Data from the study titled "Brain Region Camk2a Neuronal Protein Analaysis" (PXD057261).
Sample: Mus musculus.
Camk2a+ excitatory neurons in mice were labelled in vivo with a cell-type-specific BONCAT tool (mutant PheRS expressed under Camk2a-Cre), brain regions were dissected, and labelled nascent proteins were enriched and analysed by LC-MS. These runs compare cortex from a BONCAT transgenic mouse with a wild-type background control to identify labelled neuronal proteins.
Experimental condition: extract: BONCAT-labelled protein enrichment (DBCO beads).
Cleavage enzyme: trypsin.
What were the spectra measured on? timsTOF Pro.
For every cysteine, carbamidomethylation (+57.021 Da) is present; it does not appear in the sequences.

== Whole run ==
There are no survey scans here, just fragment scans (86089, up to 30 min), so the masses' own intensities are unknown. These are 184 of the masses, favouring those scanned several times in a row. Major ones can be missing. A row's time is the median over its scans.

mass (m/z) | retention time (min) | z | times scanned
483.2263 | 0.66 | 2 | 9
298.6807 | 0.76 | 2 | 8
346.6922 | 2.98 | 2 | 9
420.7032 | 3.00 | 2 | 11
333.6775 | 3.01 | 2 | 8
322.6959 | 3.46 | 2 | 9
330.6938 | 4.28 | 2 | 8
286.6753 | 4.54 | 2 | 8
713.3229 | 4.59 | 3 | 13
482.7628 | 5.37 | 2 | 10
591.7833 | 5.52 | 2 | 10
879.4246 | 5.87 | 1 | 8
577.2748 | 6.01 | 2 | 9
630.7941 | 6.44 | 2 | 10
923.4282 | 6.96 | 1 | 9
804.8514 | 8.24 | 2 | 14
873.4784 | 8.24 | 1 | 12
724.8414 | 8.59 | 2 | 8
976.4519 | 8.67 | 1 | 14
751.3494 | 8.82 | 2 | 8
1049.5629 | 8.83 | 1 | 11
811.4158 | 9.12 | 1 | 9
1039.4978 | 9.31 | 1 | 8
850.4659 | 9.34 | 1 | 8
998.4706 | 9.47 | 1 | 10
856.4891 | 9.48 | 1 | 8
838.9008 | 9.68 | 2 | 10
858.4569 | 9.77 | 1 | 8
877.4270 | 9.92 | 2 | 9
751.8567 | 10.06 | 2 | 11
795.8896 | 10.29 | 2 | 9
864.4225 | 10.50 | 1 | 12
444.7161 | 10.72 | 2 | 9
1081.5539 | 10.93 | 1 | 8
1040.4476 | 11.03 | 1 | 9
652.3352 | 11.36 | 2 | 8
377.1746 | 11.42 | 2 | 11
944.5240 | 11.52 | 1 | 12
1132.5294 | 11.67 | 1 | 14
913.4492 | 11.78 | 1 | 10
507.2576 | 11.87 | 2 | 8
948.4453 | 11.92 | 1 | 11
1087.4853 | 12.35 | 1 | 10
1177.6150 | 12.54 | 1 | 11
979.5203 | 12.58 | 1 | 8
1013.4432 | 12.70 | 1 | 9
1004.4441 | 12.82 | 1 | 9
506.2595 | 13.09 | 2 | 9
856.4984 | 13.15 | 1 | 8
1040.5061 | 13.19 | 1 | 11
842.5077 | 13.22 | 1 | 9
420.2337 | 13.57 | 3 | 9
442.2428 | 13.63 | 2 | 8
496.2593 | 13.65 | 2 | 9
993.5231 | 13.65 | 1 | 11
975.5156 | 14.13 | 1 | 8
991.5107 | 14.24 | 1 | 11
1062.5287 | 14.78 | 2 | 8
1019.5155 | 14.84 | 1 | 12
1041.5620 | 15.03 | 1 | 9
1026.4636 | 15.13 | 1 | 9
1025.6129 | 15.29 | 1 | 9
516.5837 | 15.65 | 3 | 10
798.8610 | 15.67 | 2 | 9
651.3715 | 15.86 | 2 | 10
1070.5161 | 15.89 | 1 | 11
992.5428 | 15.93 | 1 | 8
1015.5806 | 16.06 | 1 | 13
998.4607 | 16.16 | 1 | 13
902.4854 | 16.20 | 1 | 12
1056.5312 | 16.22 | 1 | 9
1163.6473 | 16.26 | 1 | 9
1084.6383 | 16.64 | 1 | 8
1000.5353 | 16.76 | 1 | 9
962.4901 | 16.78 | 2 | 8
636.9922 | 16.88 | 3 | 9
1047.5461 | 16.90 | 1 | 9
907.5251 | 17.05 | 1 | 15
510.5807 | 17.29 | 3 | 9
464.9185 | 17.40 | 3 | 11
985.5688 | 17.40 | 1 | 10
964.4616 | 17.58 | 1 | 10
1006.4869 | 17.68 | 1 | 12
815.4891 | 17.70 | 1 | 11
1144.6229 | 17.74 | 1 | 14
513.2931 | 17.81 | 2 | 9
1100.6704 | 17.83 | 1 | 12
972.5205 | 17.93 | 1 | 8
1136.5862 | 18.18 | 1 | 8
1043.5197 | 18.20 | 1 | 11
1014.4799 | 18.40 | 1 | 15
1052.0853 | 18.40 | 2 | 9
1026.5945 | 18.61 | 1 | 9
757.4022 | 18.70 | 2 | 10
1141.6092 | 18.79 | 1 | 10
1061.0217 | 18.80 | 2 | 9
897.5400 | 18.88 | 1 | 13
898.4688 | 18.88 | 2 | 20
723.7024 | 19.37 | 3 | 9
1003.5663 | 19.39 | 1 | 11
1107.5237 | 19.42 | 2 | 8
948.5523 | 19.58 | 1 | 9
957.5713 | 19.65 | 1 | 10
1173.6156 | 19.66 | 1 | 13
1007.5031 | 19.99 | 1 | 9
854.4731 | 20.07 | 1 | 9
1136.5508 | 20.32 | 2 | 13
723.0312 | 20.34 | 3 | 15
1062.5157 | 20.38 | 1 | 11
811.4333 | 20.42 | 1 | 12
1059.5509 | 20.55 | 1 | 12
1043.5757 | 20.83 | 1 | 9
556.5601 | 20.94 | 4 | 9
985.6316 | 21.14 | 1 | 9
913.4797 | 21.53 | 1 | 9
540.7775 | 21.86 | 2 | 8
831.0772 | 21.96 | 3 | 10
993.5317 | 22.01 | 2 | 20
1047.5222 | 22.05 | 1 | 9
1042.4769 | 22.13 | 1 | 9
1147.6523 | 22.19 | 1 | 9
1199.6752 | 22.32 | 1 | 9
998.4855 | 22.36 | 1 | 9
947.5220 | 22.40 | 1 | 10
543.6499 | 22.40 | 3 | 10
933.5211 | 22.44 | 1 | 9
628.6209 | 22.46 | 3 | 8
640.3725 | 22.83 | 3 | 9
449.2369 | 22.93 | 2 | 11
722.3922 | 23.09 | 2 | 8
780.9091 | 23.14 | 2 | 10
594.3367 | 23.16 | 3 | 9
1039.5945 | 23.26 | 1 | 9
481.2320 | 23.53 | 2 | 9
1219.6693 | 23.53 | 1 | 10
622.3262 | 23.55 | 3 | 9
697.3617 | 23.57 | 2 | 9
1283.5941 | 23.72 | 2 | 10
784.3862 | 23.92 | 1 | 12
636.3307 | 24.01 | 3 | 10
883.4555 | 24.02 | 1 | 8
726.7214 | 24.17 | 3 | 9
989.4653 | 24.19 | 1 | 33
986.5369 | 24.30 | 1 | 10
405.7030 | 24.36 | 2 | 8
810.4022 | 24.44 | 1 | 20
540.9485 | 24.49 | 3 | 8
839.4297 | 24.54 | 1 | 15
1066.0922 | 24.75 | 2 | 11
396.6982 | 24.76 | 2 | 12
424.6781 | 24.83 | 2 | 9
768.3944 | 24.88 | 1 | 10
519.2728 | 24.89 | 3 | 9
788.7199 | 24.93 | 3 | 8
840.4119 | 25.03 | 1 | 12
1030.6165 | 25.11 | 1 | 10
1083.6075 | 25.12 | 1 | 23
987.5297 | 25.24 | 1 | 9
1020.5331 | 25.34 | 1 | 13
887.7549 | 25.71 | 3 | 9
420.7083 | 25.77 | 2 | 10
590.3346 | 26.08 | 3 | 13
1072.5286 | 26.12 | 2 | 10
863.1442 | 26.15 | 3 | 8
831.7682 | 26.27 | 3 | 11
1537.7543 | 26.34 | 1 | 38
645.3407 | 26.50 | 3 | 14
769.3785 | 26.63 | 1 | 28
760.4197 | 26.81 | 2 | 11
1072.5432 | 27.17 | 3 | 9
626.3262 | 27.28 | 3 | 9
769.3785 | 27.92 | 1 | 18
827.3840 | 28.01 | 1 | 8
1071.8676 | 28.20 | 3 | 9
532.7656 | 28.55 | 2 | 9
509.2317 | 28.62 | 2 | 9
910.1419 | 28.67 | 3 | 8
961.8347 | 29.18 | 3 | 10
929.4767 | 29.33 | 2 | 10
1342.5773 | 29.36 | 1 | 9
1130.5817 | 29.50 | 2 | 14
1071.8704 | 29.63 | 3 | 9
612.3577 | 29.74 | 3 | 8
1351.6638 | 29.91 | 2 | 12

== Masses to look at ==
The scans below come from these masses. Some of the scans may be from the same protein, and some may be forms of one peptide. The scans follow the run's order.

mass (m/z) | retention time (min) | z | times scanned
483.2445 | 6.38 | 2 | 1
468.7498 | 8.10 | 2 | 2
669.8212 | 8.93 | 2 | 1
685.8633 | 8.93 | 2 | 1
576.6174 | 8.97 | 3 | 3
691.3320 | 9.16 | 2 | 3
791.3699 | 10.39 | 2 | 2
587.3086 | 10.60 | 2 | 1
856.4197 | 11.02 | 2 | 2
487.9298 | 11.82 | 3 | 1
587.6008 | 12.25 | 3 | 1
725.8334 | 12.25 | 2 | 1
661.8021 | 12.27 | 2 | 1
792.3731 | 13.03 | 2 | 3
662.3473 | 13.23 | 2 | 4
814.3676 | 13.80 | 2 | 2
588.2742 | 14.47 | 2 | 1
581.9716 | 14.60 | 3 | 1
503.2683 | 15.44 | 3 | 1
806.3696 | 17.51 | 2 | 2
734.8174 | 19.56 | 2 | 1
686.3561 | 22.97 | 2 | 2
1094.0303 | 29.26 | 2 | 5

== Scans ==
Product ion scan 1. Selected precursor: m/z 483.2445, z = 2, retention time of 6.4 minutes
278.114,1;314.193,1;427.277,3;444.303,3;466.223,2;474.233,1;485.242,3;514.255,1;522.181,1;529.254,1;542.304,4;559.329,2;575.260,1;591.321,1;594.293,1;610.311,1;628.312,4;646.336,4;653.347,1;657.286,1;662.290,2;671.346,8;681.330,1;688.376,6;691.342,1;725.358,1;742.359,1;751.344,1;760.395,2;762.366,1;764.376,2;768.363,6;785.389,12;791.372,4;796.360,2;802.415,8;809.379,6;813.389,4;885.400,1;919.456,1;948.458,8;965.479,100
Best candidate: YNEDIRR
Match confidence: very high, 99%
Also possible: none close
From: Mitochondrial fission 1 protein (Fis1, Q9CQ92)
Assigned peaks:
mz,ion
444.30,y3 +IRR
559.33,y4 +D
688.38,y5 +E
802.42,y6 +N
278.11,b2 +YN
522.18,b4 +ED
791.37,b6 +IR
314.19,y2-NH3
427.28,y3-NH3
542.30,y4-NH3
671.35,y5-NH3
785.39,y6-NH3
474.23,precursor-H2O(2+)
965.48,precursor

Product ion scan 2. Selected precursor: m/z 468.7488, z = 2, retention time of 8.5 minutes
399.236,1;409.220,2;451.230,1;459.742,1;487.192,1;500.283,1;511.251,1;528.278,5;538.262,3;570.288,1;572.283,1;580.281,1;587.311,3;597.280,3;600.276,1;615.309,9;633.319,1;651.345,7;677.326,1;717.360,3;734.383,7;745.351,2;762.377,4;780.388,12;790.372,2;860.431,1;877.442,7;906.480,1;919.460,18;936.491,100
Best candidate: RELESFR
Match confidence: very high, 99%
Also possible: none close
From: Tectonin beta-propeller repeat-containing protein 1 (Tecpr1, Q80VP0)
Assigned peaks:
mz,ion
409.22,y3 +SFR
538.26,y4 +E
651.35,y5 +L
780.39,y6 +E
399.24,b3 +REL
528.28,b4 +E
615.31,b5 +S
762.38,b6 +F
511.25,b4-NH3
745.35,b6-NH3
500.28,a4
587.31,a5
734.38,a6
459.74,precursor-H2O(2+)
936.49,precursor

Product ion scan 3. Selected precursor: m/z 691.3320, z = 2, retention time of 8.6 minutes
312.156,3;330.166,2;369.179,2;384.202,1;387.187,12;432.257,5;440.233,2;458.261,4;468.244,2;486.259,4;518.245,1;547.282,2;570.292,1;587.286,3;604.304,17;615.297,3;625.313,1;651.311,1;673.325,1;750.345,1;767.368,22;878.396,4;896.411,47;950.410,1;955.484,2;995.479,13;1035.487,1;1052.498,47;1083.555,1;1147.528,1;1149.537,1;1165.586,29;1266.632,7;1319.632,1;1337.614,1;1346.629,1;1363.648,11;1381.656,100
Best candidate: DTLGVEYGDKER
Match confidence: very high, 99%
Also possible: none close
From: Guanine nucleotide-binding protein G(o) subunit alpha (Gnao1, P18872)
Assigned peaks:
mz,ion
432.26,y3 +KER
547.28,y4 +D
604.30,y5 +G
767.37,y6 +Y
896.41,y7 +E
995.48,y8 +V
1052.50,y9 +G
1165.59,y10 +L
1266.63,y11 +T
330.17,b3 +DTL
387.19,b4 +G
486.26,b5 +V
615.30,b6 +E
950.41,b9 +YGD
750.35,y6-NH3
878.40,y7-H2O
518.25,y9-NH3(2+)
312.16,b3-H2O
369.18,b4-H2O
468.24,b5-H2O
458.26,a5
1381.66,precursor

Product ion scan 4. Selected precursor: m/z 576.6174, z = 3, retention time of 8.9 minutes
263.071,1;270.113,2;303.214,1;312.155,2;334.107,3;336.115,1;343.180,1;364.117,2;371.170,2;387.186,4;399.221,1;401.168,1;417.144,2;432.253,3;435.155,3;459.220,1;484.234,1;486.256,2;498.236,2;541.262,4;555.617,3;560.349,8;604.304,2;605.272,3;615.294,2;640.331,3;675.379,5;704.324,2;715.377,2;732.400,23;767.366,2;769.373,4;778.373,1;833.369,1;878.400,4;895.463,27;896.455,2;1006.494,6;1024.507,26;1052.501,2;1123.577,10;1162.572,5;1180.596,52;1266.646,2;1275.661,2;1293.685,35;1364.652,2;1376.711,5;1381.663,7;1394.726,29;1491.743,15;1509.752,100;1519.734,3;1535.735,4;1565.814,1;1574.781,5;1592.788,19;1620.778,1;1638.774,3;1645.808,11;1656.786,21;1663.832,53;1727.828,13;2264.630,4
Best candidate: AM[Oxidation]DTLGVEYGDKERK
Match confidence: very high, 99%
Also possible: none close
From: Guanine nucleotide-binding protein G(o) subunit alpha (Gnao1, P18872)
Assigned peaks:
mz,ion
303.21,y2 +RK
432.25,y3 +E
560.35,y4 +K
675.38,y5 +D
732.40,y6 +G
895.46,y7 +Y
1024.51,y8 +E
1123.58,y9 +V
1180.60,y10 +G
1293.69,y11 +L
1394.73,y12 +T
1509.75,y13 +D
1656.79,y14 +M[Oxidation]
334.11,b3 +AM[Oxidation]D
435.16,b4 +T
704.32,b7 +LGV
833.37,b8 +E
715.38,y6-NH3
1006.49,y8-H2O
1275.66,y11-H2O
1376.71,y12-H2O
1491.74,y13-H2O
1592.79,y14-CH4SO
1638.77,y14-H2O
417.14,b4-H2O
541.26,b6-CH4SO
640.33,b7-CH4SO
769.37,b8-CH4SO
1727.83,precursor
263.07,int. M[Oxidation]D
364.12,int. M[Oxidation]DT
387.19,int. DTLG
399.22,int. LGVE

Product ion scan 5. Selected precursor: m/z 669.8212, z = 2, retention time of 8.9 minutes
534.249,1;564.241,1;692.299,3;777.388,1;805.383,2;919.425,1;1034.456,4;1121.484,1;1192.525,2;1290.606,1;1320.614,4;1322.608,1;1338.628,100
Best candidate: [Formyl]-SREYQLNDSAK
Match confidence: very low, 25%
Also possible: S[Formyl]REYQLNDSAK - very low, 5%; something unlisted - moderate, 70%
From: Guanine nucleotide-binding protein G(o) subunit alpha (Gnao1, P18872), if the peptide is right
Assigned peaks (top candidate):
mz,ion
534.25,y5
564.24,b4
692.30,b5 +Q
805.38,b6 +L
919.43,b7 +N
1034.46,b8 +D
1121.48,b9 +S
1192.53,b10 +A
777.39,a6
1338.63,precursor

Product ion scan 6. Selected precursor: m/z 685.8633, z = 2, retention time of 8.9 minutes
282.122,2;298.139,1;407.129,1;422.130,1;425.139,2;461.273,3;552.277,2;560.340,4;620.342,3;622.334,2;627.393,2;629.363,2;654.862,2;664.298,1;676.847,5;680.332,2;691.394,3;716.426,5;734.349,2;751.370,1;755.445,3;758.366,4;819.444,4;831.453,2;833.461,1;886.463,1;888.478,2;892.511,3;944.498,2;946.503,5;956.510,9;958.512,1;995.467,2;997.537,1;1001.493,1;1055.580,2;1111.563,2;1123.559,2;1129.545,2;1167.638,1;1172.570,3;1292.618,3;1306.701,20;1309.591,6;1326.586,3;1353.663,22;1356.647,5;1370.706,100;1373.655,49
Best candidate: DSIVHQAGM[Oxidation]LKR
Match confidence: high, 90%
Also possible: none close
From: Actin-related protein 2/3 complex subunit 2 (Arpc2, Q9CVB6)
Assigned peaks:
mz,ion
691.39,y6
819.44,y7 +Q
956.51,y8 +H
1055.58,y9 +V
552.28,b5
680.33,b6 +Q
751.37,b7 +A
627.39,y6-CH4SO
892.51,y8-CH4SO
298.14,b3-H2O
734.35,b7-NH3
676.85,precursor-H2O(2+)

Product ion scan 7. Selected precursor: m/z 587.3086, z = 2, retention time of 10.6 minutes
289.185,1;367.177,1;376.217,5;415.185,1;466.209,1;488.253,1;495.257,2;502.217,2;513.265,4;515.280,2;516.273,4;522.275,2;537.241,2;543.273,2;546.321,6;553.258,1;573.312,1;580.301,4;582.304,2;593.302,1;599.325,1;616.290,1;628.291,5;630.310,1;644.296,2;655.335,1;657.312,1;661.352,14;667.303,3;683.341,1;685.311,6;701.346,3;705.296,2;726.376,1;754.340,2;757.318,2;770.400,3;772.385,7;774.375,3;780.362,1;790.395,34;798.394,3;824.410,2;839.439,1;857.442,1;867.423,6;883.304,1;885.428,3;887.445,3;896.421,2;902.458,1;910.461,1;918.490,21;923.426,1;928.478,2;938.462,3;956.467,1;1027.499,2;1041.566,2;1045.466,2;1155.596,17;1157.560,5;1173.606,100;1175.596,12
Best candidate: [Formyl]-NLKEDGISAAK
Match confidence: high, 85%
Also possible: something unlisted - very low, 15%
From: Guanine nucleotide-binding protein G(o) subunit alpha (Gnao1, P18872)
Assigned peaks:
mz,ion
289.19,y3 +AAK
376.22,y4 +S
546.32,y6 +GI
661.35,y7 +D
790.40,y8 +E
918.49,y9 +K
513.27,b4
628.29,b5 +D
685.31,b6 +G
798.39,b7 +I
885.43,b8 +S
956.47,b9 +A
1027.50,b10 +A
772.39,y8-H2O
495.26,b4-H2O
667.30,b6-H2O
867.42,b8-H2O
938.46,b9-H2O
770.40,a7
1173.61,precursor

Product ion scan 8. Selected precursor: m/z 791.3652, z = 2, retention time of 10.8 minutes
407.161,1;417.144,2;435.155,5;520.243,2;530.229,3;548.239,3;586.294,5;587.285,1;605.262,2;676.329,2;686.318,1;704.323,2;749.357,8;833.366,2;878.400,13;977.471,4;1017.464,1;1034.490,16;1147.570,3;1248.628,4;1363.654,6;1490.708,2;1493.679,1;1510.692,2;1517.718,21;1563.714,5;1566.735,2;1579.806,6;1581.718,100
Relative to scan 4, this peptide measures about 146.11 Da lighter. The peaks in common include that scan's b4, b7 and b8. Moved by the same mass: that scan's y6 to 586.29 (y5 here), y7 to 749.36 (y6 here), y8 to 878.40 (y7 here), y9 to 977.47 (y8 here), y10 to 1034.49 (y9 here).
Best candidate: AM[Oxidation]DTLGVEYGD[Dehydrated]KER
Match confidence: low, 60%
Also possible: AM[Oxidation]DTLGVEYGDKE[Dehydrated]R - very low, 20%; something unlisted - very low, 20%
From: Guanine nucleotide-binding protein G(o) subunit alpha (Gnao1, P18872), if the peptide is right
Assigned peaks (top candidate):
mz,ion
586.29,y5
749.36,y6 +Y
878.40,y7 +E
977.47,y8 +V
1034.49,y9 +G
1147.57,y10 +L
1248.63,y11 +T
1363.65,y12 +D
1510.69,y13 +M[Oxidation]
435.16,b4
548.24,b5 +L
605.26,b6 +G
704.32,b7 +V
833.37,b8 +E
1017.46,y9-NH3
1493.68,y13-NH3
417.14,b4-H2O
530.23,b5-H2O
686.32,b7-H2O
407.16,a4
520.24,a5
676.33,a7
1581.72,precursor

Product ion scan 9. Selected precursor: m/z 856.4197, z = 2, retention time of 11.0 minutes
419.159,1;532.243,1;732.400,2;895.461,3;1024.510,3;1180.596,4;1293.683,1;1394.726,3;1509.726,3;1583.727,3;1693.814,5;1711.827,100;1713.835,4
Relative to scan 4, this peptide measures about 16.01 Da lighter. The peaks in common include scan 4's y6, y7, y8, y10, y11 and y12. Moved by the same mass: scan 4's b4 to 419.16.
Best candidate: AMDTLGVEYGDKERK
Match confidence: very high, 99%
Also possible: none close
From: Guanine nucleotide-binding protein G(o) subunit alpha (Gnao1, P18872)
Assigned peaks:
mz,ion
732.40,y6
895.46,y7 +Y
1024.51,y8 +E
1180.60,y10 +GV
1293.68,y11 +L
1394.73,y12 +T
419.16,b4
532.24,b5 +L
1711.83,precursor

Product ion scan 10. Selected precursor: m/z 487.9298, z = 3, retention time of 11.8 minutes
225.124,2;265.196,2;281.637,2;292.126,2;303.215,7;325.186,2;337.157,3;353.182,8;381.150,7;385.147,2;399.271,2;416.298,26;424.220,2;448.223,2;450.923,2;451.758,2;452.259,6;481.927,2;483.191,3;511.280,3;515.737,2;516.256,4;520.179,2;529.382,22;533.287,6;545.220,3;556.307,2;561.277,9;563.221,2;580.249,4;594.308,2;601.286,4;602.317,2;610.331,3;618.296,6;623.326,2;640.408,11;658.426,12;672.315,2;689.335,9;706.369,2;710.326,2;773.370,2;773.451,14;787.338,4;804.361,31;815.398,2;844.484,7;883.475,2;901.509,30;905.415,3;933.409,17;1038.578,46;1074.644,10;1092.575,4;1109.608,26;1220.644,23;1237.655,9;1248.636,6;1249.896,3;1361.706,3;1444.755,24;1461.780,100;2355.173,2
Best candidate: [Glu->pyro-Glu]-ELQAHGADELLKR
Match confidence: moderate, 75%
Also possible: something unlisted - very low, 25%
From: Actin-related protein 2/3 complex subunit 2 (Arpc2, Q9CVB6), if the peptide is right
Assigned peaks:
mz,ion
303.22,y2 +KR
416.30,y3 +L
529.38,y4 +L
265.20,y4(2+)
658.43,y5 +E
773.45,y6 +D
844.48,y7 +A
901.51,y8 +G
1038.58,y9 +H
1109.61,y10 +A
1237.66,y11 +Q
450.92,y12(3+) +L
225.12,b2 +[Glu->pyro-Glu]-EL
353.18,b3 +Q
424.22,b4 +A
561.28,b5 +H
618.30,b6 +G
689.34,b7 +A
804.36,b8 +D
933.41,b9 +E
399.27,y3-NH3
640.41,y5-H2O
511.28,y9-NH3(2+)
1092.58,y10-NH3
1220.64,y11-NH3
610.33,y11-H2O(2+)
672.32,b7-NH3
787.34,b8-NH3
325.19,a3
533.29,a5
905.42,a9
481.93,precursor-H2O(3+)
1461.78,precursor
381.15,int. HGAD

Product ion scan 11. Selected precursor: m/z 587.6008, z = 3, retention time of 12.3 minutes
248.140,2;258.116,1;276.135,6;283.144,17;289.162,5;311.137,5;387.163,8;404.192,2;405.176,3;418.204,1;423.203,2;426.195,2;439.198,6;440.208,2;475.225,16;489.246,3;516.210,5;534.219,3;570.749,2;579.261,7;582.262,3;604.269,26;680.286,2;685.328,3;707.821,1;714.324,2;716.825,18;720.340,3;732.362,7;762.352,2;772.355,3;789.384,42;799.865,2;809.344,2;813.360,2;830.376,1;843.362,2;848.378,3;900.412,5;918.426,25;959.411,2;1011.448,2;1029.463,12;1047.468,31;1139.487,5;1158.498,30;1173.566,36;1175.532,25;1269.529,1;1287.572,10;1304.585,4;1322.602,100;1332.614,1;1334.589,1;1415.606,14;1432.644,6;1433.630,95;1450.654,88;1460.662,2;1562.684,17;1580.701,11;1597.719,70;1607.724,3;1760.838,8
Best candidate: YFQFQEEGKEGENR
Match confidence: very high, 99%
Also possible: none close
From: Actin-related protein 2/3 complex subunit 2 (Arpc2, Q9CVB6)
Assigned peaks:
mz,ion
289.16,y2 +NR
418.20,y3 +E
475.23,y4 +G
604.27,y5 +E
732.36,y6 +K
789.38,y7 +G
918.43,y8 +E
1047.47,y9 +E
1175.53,y10 +Q
1322.60,y11 +F
1450.65,y12 +Q
1597.72,y13 +F
311.14,b2 +YF
439.20,b3 +Q
714.32,b5 +FQ
843.36,b6 +E
579.26,b9(2+) +EGK
772.36,y7-NH3
900.41,y8-H2O
1029.46,y9-H2O
1158.50,y10-NH3
1304.59,y11-H2O
1432.64,y12-H2O
1433.63,y12-NH3
716.83,y12-H2O(2+)
1580.70,y13-NH3
570.75,b9-NH3(2+)
1269.53,b10-NH3
283.14,a2
248.14,int. FQ-CO
276.14,int. FQ
387.16,int. FQE-H2O
404.19,int. QFQ
405.18,int. FQE
423.20,int. FQF
534.22,int. FQEE

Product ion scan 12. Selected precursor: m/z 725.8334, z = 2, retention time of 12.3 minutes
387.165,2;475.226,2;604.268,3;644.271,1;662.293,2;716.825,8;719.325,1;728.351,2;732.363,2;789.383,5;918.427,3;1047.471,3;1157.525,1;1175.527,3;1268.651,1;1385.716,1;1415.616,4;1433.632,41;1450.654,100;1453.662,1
Compared with scan 11, this peptide measures about 310.13 Da lighter. Shared peaks include scan 11's y4, y5, y6, y7, y8, y9 and y10.
Best candidate: QFQEEGKEGENR
Match confidence: very high, 99%
Also possible: none close
From: Actin-related protein 2/3 complex subunit 2 (Arpc2, Q9CVB6)
Assigned peaks:
mz,ion
475.23,y4
604.27,y5 +E
732.36,y6 +K
789.38,y7 +G
918.43,y8 +E
1047.47,y9 +E
1175.53,y10 +Q
1157.53,y10-H2O
387.17,b3-NH3
644.27,b5-H2O
716.83,precursor-H2O(2+)
1450.65,precursor

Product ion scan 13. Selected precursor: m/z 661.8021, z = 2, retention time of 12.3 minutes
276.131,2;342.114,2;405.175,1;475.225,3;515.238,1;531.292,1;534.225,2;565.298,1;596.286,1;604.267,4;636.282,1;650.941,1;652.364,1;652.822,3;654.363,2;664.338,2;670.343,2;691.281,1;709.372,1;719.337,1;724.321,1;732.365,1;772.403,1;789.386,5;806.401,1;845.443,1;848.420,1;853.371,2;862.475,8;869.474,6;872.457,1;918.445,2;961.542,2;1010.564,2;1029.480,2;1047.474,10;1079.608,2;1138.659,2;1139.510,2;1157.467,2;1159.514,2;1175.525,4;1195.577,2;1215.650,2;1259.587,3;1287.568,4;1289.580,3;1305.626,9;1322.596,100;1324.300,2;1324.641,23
Relative to scan 12, this peptide measures about 128.06 Da lighter. The peaks in common include that scan's y4, y5, y6, y7, y8, y9 and y10.
Best candidate: FQEEGKEGENR
Match confidence: very high, 99%
Also possible: none close
From: Actin-related protein 2/3 complex subunit 2 (Arpc2, Q9CVB6)
Assigned peaks:
mz,ion
475.23,y4
604.27,y5 +E
732.37,y6 +K
789.39,y7 +G
918.45,y8 +E
1047.47,y9 +E
1175.53,y10 +Q
276.13,b2 +FQ
405.18,b3 +E
534.23,b4 +E
719.34,b6 +GK
1029.48,y9-H2O
515.24,y9-H2O(2+)
1322.60,precursor

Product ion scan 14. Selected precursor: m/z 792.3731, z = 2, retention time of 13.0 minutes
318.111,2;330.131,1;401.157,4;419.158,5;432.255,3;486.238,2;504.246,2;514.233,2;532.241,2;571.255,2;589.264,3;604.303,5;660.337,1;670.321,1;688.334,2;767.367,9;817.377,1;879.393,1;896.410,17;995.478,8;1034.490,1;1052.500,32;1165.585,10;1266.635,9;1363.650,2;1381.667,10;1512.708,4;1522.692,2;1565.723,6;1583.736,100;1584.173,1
Compared with scan 9, the neutral mass is about 128.09 Da lighter. The peaks in common include that scan's b4 and b5. Shifted by that mass: that scan's y6 to 604.30 (y5 here), y7 to 767.37 (y6 here), y8 to 896.41 (y7 here), y10 to 1052.50 (y9 here), y11 to 1165.59 (y10 here).
Best candidate: AMDTLGVEYGDKER
Match confidence: very high, 99%
Also possible: none close
From: Guanine nucleotide-binding protein G(o) subunit alpha (Gnao1, P18872)
Assigned peaks:
mz,ion
432.26,y3 +KER
604.30,y5 +GD
767.37,y6 +Y
896.41,y7 +E
995.48,y8 +V
1052.50,y9 +G
1165.59,y10 +L
1266.64,y11 +T
1381.67,y12 +D
1512.71,y13 +M
318.11,b3 +AMD
419.16,b4 +T
532.24,b5 +L
589.26,b6 +G
688.33,b7 +V
817.38,b8 +E
879.39,y7-NH3
1034.49,y9-H2O
1363.65,y12-H2O
514.23,b5-H2O
571.26,b6-H2O
670.32,b7-H2O
504.25,a5
660.34,a7
1583.74,precursor

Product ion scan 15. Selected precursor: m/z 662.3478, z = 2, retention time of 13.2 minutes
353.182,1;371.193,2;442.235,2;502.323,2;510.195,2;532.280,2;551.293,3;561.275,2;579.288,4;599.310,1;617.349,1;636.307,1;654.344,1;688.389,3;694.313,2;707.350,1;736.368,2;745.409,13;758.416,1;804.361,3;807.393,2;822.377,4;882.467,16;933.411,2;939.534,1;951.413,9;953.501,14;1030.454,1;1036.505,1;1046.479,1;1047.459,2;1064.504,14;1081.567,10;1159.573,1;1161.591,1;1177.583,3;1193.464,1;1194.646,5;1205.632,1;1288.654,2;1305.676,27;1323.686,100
Best candidate: ELQAHGADELLK
Match confidence: very high, 99%
Also possible: none close
From: Actin-related protein 2/3 complex subunit 2 (Arpc2, Q9CVB6)
Assigned peaks:
mz,ion
502.32,y4
617.35,y5 +D
688.39,y6 +A
745.41,y7 +G
882.47,y8 +H
953.50,y9 +A
1081.57,y10 +Q
1194.65,y11 +L
371.19,b3 +ELQ
442.24,b4 +A
579.29,b5 +H
636.31,b6 +G
707.35,b7 +A
822.38,b8 +D
951.41,b9 +E
1064.50,b10 +L
1177.58,b11 +L
532.28,y10-H2O(2+)
353.18,b3-H2O
561.28,b5-H2O
804.36,b8-H2O
933.41,b9-H2O
1046.48,b10-H2O
1047.46,b10-NH3
1159.57,b11-H2O
551.29,a5
1036.51,a10
1323.69,precursor

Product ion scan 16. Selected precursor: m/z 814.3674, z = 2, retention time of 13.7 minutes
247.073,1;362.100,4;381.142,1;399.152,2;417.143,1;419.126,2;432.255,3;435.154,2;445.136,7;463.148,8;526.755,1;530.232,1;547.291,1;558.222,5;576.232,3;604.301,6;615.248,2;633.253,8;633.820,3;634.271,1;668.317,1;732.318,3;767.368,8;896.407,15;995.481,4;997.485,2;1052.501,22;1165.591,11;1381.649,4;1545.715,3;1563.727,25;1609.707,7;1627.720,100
Compared with scan 14, the neutral mass is about 43.99 Da heavier. The peaks in common include that scan's y3, y5, y6, y7, y8, y9, y10 and y12. Shifted by that mass: that scan's b3 to 362.10, b4 to 463.15, b5 to 576.23, b6 to 633.25, b7 to 732.32.
Best candidate: [Formyl]-AM[Oxidation]DTLGVEYGDKER
Match confidence: high, 85%
Also possible: something unlisted - very low, 15%
From: Guanine nucleotide-binding protein G(o) subunit alpha (Gnao1, P18872)
Assigned peaks:
mz,ion
432.26,y3 +KER
547.29,y4 +D
604.30,y5 +G
767.37,y6 +Y
896.41,y7 +E
995.48,y8 +V
1052.50,y9 +G
526.76,y9(2+)
1165.59,y10 +L
633.82,y11(2+) +T
1381.65,y12 +D
247.07,b2 +[Formyl]-AM[Oxidation]
362.10,b3 +D
463.15,b4 +T
576.23,b5 +L
633.25,b6 +G
732.32,b7 +V
399.15,b4-CH4SO
445.14,b4-H2O
558.22,b5-H2O
615.25,b6-H2O
435.15,a4
1627.72,precursor

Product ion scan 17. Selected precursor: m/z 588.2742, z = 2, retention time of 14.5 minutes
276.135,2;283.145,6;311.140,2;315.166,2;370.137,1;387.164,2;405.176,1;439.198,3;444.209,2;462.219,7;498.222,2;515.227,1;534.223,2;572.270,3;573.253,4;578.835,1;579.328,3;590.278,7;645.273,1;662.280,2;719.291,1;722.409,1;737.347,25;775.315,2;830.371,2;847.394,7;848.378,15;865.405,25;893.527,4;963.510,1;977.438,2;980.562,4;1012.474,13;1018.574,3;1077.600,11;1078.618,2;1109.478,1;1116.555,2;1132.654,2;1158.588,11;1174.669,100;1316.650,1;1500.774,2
Relative to scan 11, this peptide measures about 585.25 Da lighter. Shared peaks include that scan's b2 and b3. Shifted by that mass: scan 11's y9 to 462.22 (y4 here), y10 to 590.28 (y5 here), y11 to 737.35 (y6 here), y12 to 865.41 (y7 here), y13 to 1012.47 (y8 here).
Best candidate: YFQFQEEGK
Match confidence: very high, 99%
Also possible: none close
From: Actin-related protein 2/3 complex subunit 2 (Arpc2, Q9CVB6)
Assigned peaks:
mz,ion
462.22,y4
590.28,y5 +Q
737.35,y6 +F
865.41,y7 +Q
1012.47,y8 +F
311.14,b2 +YF
439.20,b3 +Q
315.17,y3-H2O
444.21,y4-H2O
572.27,y5-H2O
573.25,y5-NH3
847.39,y7-H2O
848.38,y7-NH3
498.22,y8-NH3(2+)
283.15,a2
276.14,int. FQ
387.16,int. FQE-H2O
405.18,int. FQE
534.22,int. FQEE

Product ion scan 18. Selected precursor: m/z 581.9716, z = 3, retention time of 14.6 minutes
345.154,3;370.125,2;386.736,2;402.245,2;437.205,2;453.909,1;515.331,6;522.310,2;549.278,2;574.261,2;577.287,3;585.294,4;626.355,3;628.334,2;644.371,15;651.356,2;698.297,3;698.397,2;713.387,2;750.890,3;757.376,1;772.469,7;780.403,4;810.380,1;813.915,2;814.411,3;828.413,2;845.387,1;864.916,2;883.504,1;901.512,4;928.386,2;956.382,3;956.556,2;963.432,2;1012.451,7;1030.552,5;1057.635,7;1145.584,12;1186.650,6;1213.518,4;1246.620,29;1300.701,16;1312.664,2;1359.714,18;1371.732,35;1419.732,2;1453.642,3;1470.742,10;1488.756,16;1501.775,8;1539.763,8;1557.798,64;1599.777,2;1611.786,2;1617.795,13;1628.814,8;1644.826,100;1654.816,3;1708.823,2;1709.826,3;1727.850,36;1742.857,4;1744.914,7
Best candidate: VSGEANETQIAEALRR
Match confidence: very high, 99%
Also possible: none close
From: Protein zyg-11 homolog B (Zyg11b, Q3UFS0)
Assigned peaks:
mz,ion
515.33,y4
956.56,y8
1186.65,y10 +ET
1300.70,y11 +N
1371.73,y12 +A
750.89,y13(2+) +E
1557.80,y14 +G
1644.83,y15 +S
698.40,y6-NH3
1539.76,y14-H2O
813.92,y15-H2O(2+)
814.41,y15-NH3(2+)
1012.45,b10-NH3

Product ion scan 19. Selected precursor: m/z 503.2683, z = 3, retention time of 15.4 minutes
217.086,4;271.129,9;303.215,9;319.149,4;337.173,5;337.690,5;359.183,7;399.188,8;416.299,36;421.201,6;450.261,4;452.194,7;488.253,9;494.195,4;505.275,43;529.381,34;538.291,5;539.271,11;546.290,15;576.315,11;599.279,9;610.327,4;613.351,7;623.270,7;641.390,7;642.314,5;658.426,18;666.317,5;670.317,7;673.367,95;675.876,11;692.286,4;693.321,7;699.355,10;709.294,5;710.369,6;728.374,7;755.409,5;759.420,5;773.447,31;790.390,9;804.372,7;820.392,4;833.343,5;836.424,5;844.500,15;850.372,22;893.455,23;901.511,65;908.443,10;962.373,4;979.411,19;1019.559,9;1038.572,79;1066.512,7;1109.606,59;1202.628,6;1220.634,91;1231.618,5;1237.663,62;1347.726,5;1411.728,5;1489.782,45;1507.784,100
Best candidate: [Formyl]-ELQAHGADELLKR
Match confidence: high, 85%
Also possible: something unlisted - very low, 15%
From: Actin-related protein 2/3 complex subunit 2 (Arpc2, Q9CVB6)
Assigned peaks:
mz,ion
303.22,y2 +KR
416.30,y3 +L
529.38,y4 +L
658.43,y5 +E
773.45,y6 +D
844.50,y7 +A
901.51,y8 +G
1038.57,y9 +H
1109.61,y10 +A
1237.66,y11 +Q
675.88,y12(2+) +L
271.13,b2 +[Formyl]-EL
399.19,b3 +Q
850.37,b8
979.41,b9 +E
641.39,y5-NH3
1220.63,y11-NH3
610.33,y11-H2O(2+)
833.34,b8-NH3
1507.78,precursor

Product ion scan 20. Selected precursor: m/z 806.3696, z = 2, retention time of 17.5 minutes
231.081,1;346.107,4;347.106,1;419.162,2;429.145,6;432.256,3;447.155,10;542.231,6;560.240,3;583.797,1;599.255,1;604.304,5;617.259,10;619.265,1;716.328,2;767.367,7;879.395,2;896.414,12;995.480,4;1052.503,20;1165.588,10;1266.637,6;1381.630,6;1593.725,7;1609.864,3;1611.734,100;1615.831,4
Against scan 16, the neutral mass is about 16.00 Da lighter. Recurring here: scan 16's y3, y5, y6, y7, y8, y9 and y10. Shifted by that mass: scan 16's b2 to 231.08, b3 to 346.11, b4 to 447.16, b5 to 560.24, b6 to 617.26.
Best candidate: [Formyl]-AMDTLGVEYGDKER
Match confidence: high, 85%
Also possible: something unlisted - very low, 15%
From: Guanine nucleotide-binding protein G(o) subunit alpha (Gnao1, P18872)
Assigned peaks:
mz,ion
432.26,y3 +KER
604.30,y5 +GD
767.37,y6 +Y
896.41,y7 +E
995.48,y8 +V
1052.50,y9 +G
1165.59,y10 +L
1266.64,y11 +T
231.08,b2 +[Formyl]-AM
346.11,b3 +D
447.16,b4 +T
560.24,b5 +L
617.26,b6 +G
716.33,b7 +V
879.40,y7-NH3
429.15,b4-H2O
542.23,b5-H2O
599.26,b6-H2O
419.16,a4
1611.73,precursor

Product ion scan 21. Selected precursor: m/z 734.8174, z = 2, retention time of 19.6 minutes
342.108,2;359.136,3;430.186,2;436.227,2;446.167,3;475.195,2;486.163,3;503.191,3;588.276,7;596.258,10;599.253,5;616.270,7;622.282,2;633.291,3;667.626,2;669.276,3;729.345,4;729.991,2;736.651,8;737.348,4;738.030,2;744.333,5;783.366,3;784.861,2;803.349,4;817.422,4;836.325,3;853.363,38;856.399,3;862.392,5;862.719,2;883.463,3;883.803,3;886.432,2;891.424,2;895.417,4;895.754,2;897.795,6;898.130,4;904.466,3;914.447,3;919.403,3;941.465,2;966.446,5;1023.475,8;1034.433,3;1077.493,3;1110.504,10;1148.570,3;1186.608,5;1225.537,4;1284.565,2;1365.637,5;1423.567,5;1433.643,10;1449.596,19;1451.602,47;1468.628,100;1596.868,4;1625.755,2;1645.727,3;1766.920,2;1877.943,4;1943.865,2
Best candidate: WGDSGIQECFNR
Match confidence: very high, 99%
Also possible: none close
From: Guanine nucleotide-binding protein G(o) subunit alpha (Gnao1, P18872)
Assigned peaks:
mz,ion
436.23,y3 +FNR
596.26,y4 +C
853.36,y6 +QE
966.45,y7 +I
1023.48,y8 +G
1110.50,y9 +S
1225.54,y10 +D
359.14,b3 +WGD
446.17,b4 +S
503.19,b5 +G
616.27,b6 +I
744.33,b7 +Q
836.33,y6-NH3
475.20,a5
588.28,a6
1468.63,precursor

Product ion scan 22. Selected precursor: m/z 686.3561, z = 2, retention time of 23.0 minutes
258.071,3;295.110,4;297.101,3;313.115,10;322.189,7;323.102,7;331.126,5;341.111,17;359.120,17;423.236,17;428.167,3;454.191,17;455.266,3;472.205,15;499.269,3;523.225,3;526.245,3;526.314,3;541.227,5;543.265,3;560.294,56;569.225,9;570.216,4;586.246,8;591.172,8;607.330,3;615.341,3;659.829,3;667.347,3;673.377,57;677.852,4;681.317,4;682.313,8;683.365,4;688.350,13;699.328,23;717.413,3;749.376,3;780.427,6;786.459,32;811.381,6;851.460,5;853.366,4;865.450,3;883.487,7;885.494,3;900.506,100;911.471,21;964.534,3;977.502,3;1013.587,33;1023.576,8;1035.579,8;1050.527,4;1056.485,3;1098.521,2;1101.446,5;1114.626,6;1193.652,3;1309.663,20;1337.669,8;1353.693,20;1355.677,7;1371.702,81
Best candidate: [Formyl]-DNTINLIHTFR
Match confidence: moderate, 70%
Also possible: something unlisted - very low, 30%
From: Actin-related protein 2/3 complex subunit 2 (Arpc2, Q9CVB6), if the peptide is right
Assigned peaks:
mz,ion
322.19,y2 +FR
423.24,y3 +T
560.29,y4 +H
673.38,y5 +I
786.46,y6 +L
900.51,y7 +N
1013.59,y8 +I
1114.63,y9 +T
258.07,b2 +[Formyl]-DN
359.12,b3 +T
472.21,b4 +I
586.25,b5 +N
699.33,b6 +L
1050.53,b9 +IHT
543.27,y4-NH3
883.49,y7-NH3
341.11,b3-H2O
454.19,b4-H2O
569.23,b5-NH3
681.32,b6-H2O
682.31,b6-NH3
331.13,a3
677.85,precursor-NH3(2+)
1371.70,precursor
499.27,int. IHTF

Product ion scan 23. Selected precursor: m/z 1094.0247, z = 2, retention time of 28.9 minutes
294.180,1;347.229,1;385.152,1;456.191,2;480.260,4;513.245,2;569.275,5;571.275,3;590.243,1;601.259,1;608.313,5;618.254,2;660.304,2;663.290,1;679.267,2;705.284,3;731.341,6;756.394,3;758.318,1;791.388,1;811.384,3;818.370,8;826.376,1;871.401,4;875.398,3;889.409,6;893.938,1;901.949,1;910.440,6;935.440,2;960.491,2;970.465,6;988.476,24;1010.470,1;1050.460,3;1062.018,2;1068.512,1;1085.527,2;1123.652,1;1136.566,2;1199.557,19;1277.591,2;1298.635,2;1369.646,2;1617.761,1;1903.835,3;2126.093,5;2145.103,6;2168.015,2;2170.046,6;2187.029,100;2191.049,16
Best candidate: GILSCEASAVPM[Oxidation]AEFQWFK
Match confidence: very high, 99%
Also possible: none close
From: Opioid binding protein/cell adhesion molecule-like (Opcml, G5E8G3)
Assigned peaks:
mz,ion
294.18,y2 +FK
480.26,y3 +W
608.31,y4 +Q
1199.56,y9
1298.64,y10 +V
1369.65,y11 +A
1903.84,y16
660.30,b6
731.34,b7 +A
818.37,b8 +S
889.41,b9 +A
988.48,b10 +V
1085.53,b11 +P
513.25,b5-H2O
871.40,b9-H2O
970.47,b10-H2O
1062.02,precursor-CH4SO(2+)
2187.03,precursor

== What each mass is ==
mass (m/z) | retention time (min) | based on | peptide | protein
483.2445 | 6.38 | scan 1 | YNEDIRR | Fis1
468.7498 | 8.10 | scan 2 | RELESFR | Tecpr1
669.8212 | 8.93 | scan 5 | [Formyl]-SREYQLNDSAK (only a guess) | Gnao1, if the peptide is right
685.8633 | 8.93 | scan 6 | DSIVHQAGM[Oxidation]LKR | Arpc2
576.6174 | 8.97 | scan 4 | AM[Oxidation]DTLGVEYGDKERK | Gnao1
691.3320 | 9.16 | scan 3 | DTLGVEYGDKER | Gnao1
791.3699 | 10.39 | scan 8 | AM[Oxidation]DTLGVEYGD[Dehydrated]KER (uncertain) | Gnao1, if the peptide is right
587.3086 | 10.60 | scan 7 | [Formyl]-NLKEDGISAAK | Gnao1
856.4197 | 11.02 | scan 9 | AMDTLGVEYGDKERK | Gnao1
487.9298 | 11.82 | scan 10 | [Glu->pyro-Glu]-ELQAHGADELLKR (uncertain) | Arpc2, if the peptide is right
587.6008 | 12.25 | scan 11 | YFQFQEEGKEGENR | Arpc2
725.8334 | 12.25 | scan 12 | QFQEEGKEGENR | Arpc2
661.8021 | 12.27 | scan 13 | FQEEGKEGENR | Arpc2
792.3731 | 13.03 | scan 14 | AMDTLGVEYGDKER | Gnao1
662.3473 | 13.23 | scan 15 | ELQAHGADELLK | Arpc2
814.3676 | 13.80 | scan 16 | [Formyl]-AM[Oxidation]DTLGVEYGDKER | Gnao1
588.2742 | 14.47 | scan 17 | YFQFQEEGK | Arpc2
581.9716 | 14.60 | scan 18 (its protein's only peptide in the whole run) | VSGEANETQIAEALRR | Zyg11b (rests on one peptide)
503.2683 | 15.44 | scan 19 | [Formyl]-ELQAHGADELLKR | Arpc2
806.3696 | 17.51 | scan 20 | [Formyl]-AMDTLGVEYGDKER | Gnao1
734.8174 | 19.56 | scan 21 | WGDSGIQECFNR | Gnao1
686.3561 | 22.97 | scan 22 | [Formyl]-DNTINLIHTFR (uncertain) | Arpc2, if the peptide is right
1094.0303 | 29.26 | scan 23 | GILSCEASAVPM[Oxidation]AEFQWFK | Opcml

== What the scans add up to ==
- Scans 3, 4, 7, 9, 14, 16, 20 and 21: 5 peptides of Guanine nucleotide-binding protein G(o) subunit alpha (Gnao1, P18872). These scans cover residues 22-32, 87-101 and 132-143 of its 354 residues. Scans 5 and 8 may belong here too.
- Scans 6, 11, 12, 13, 15, 17 and 19: 7 peptides of Actin-related protein 2/3 complex subunit 2 (Arpc2, Q9CVB6). These scans cover residues 66-78, 107-118 and 128-141 of its 300 residues. Scans 10 and 22 may belong here too.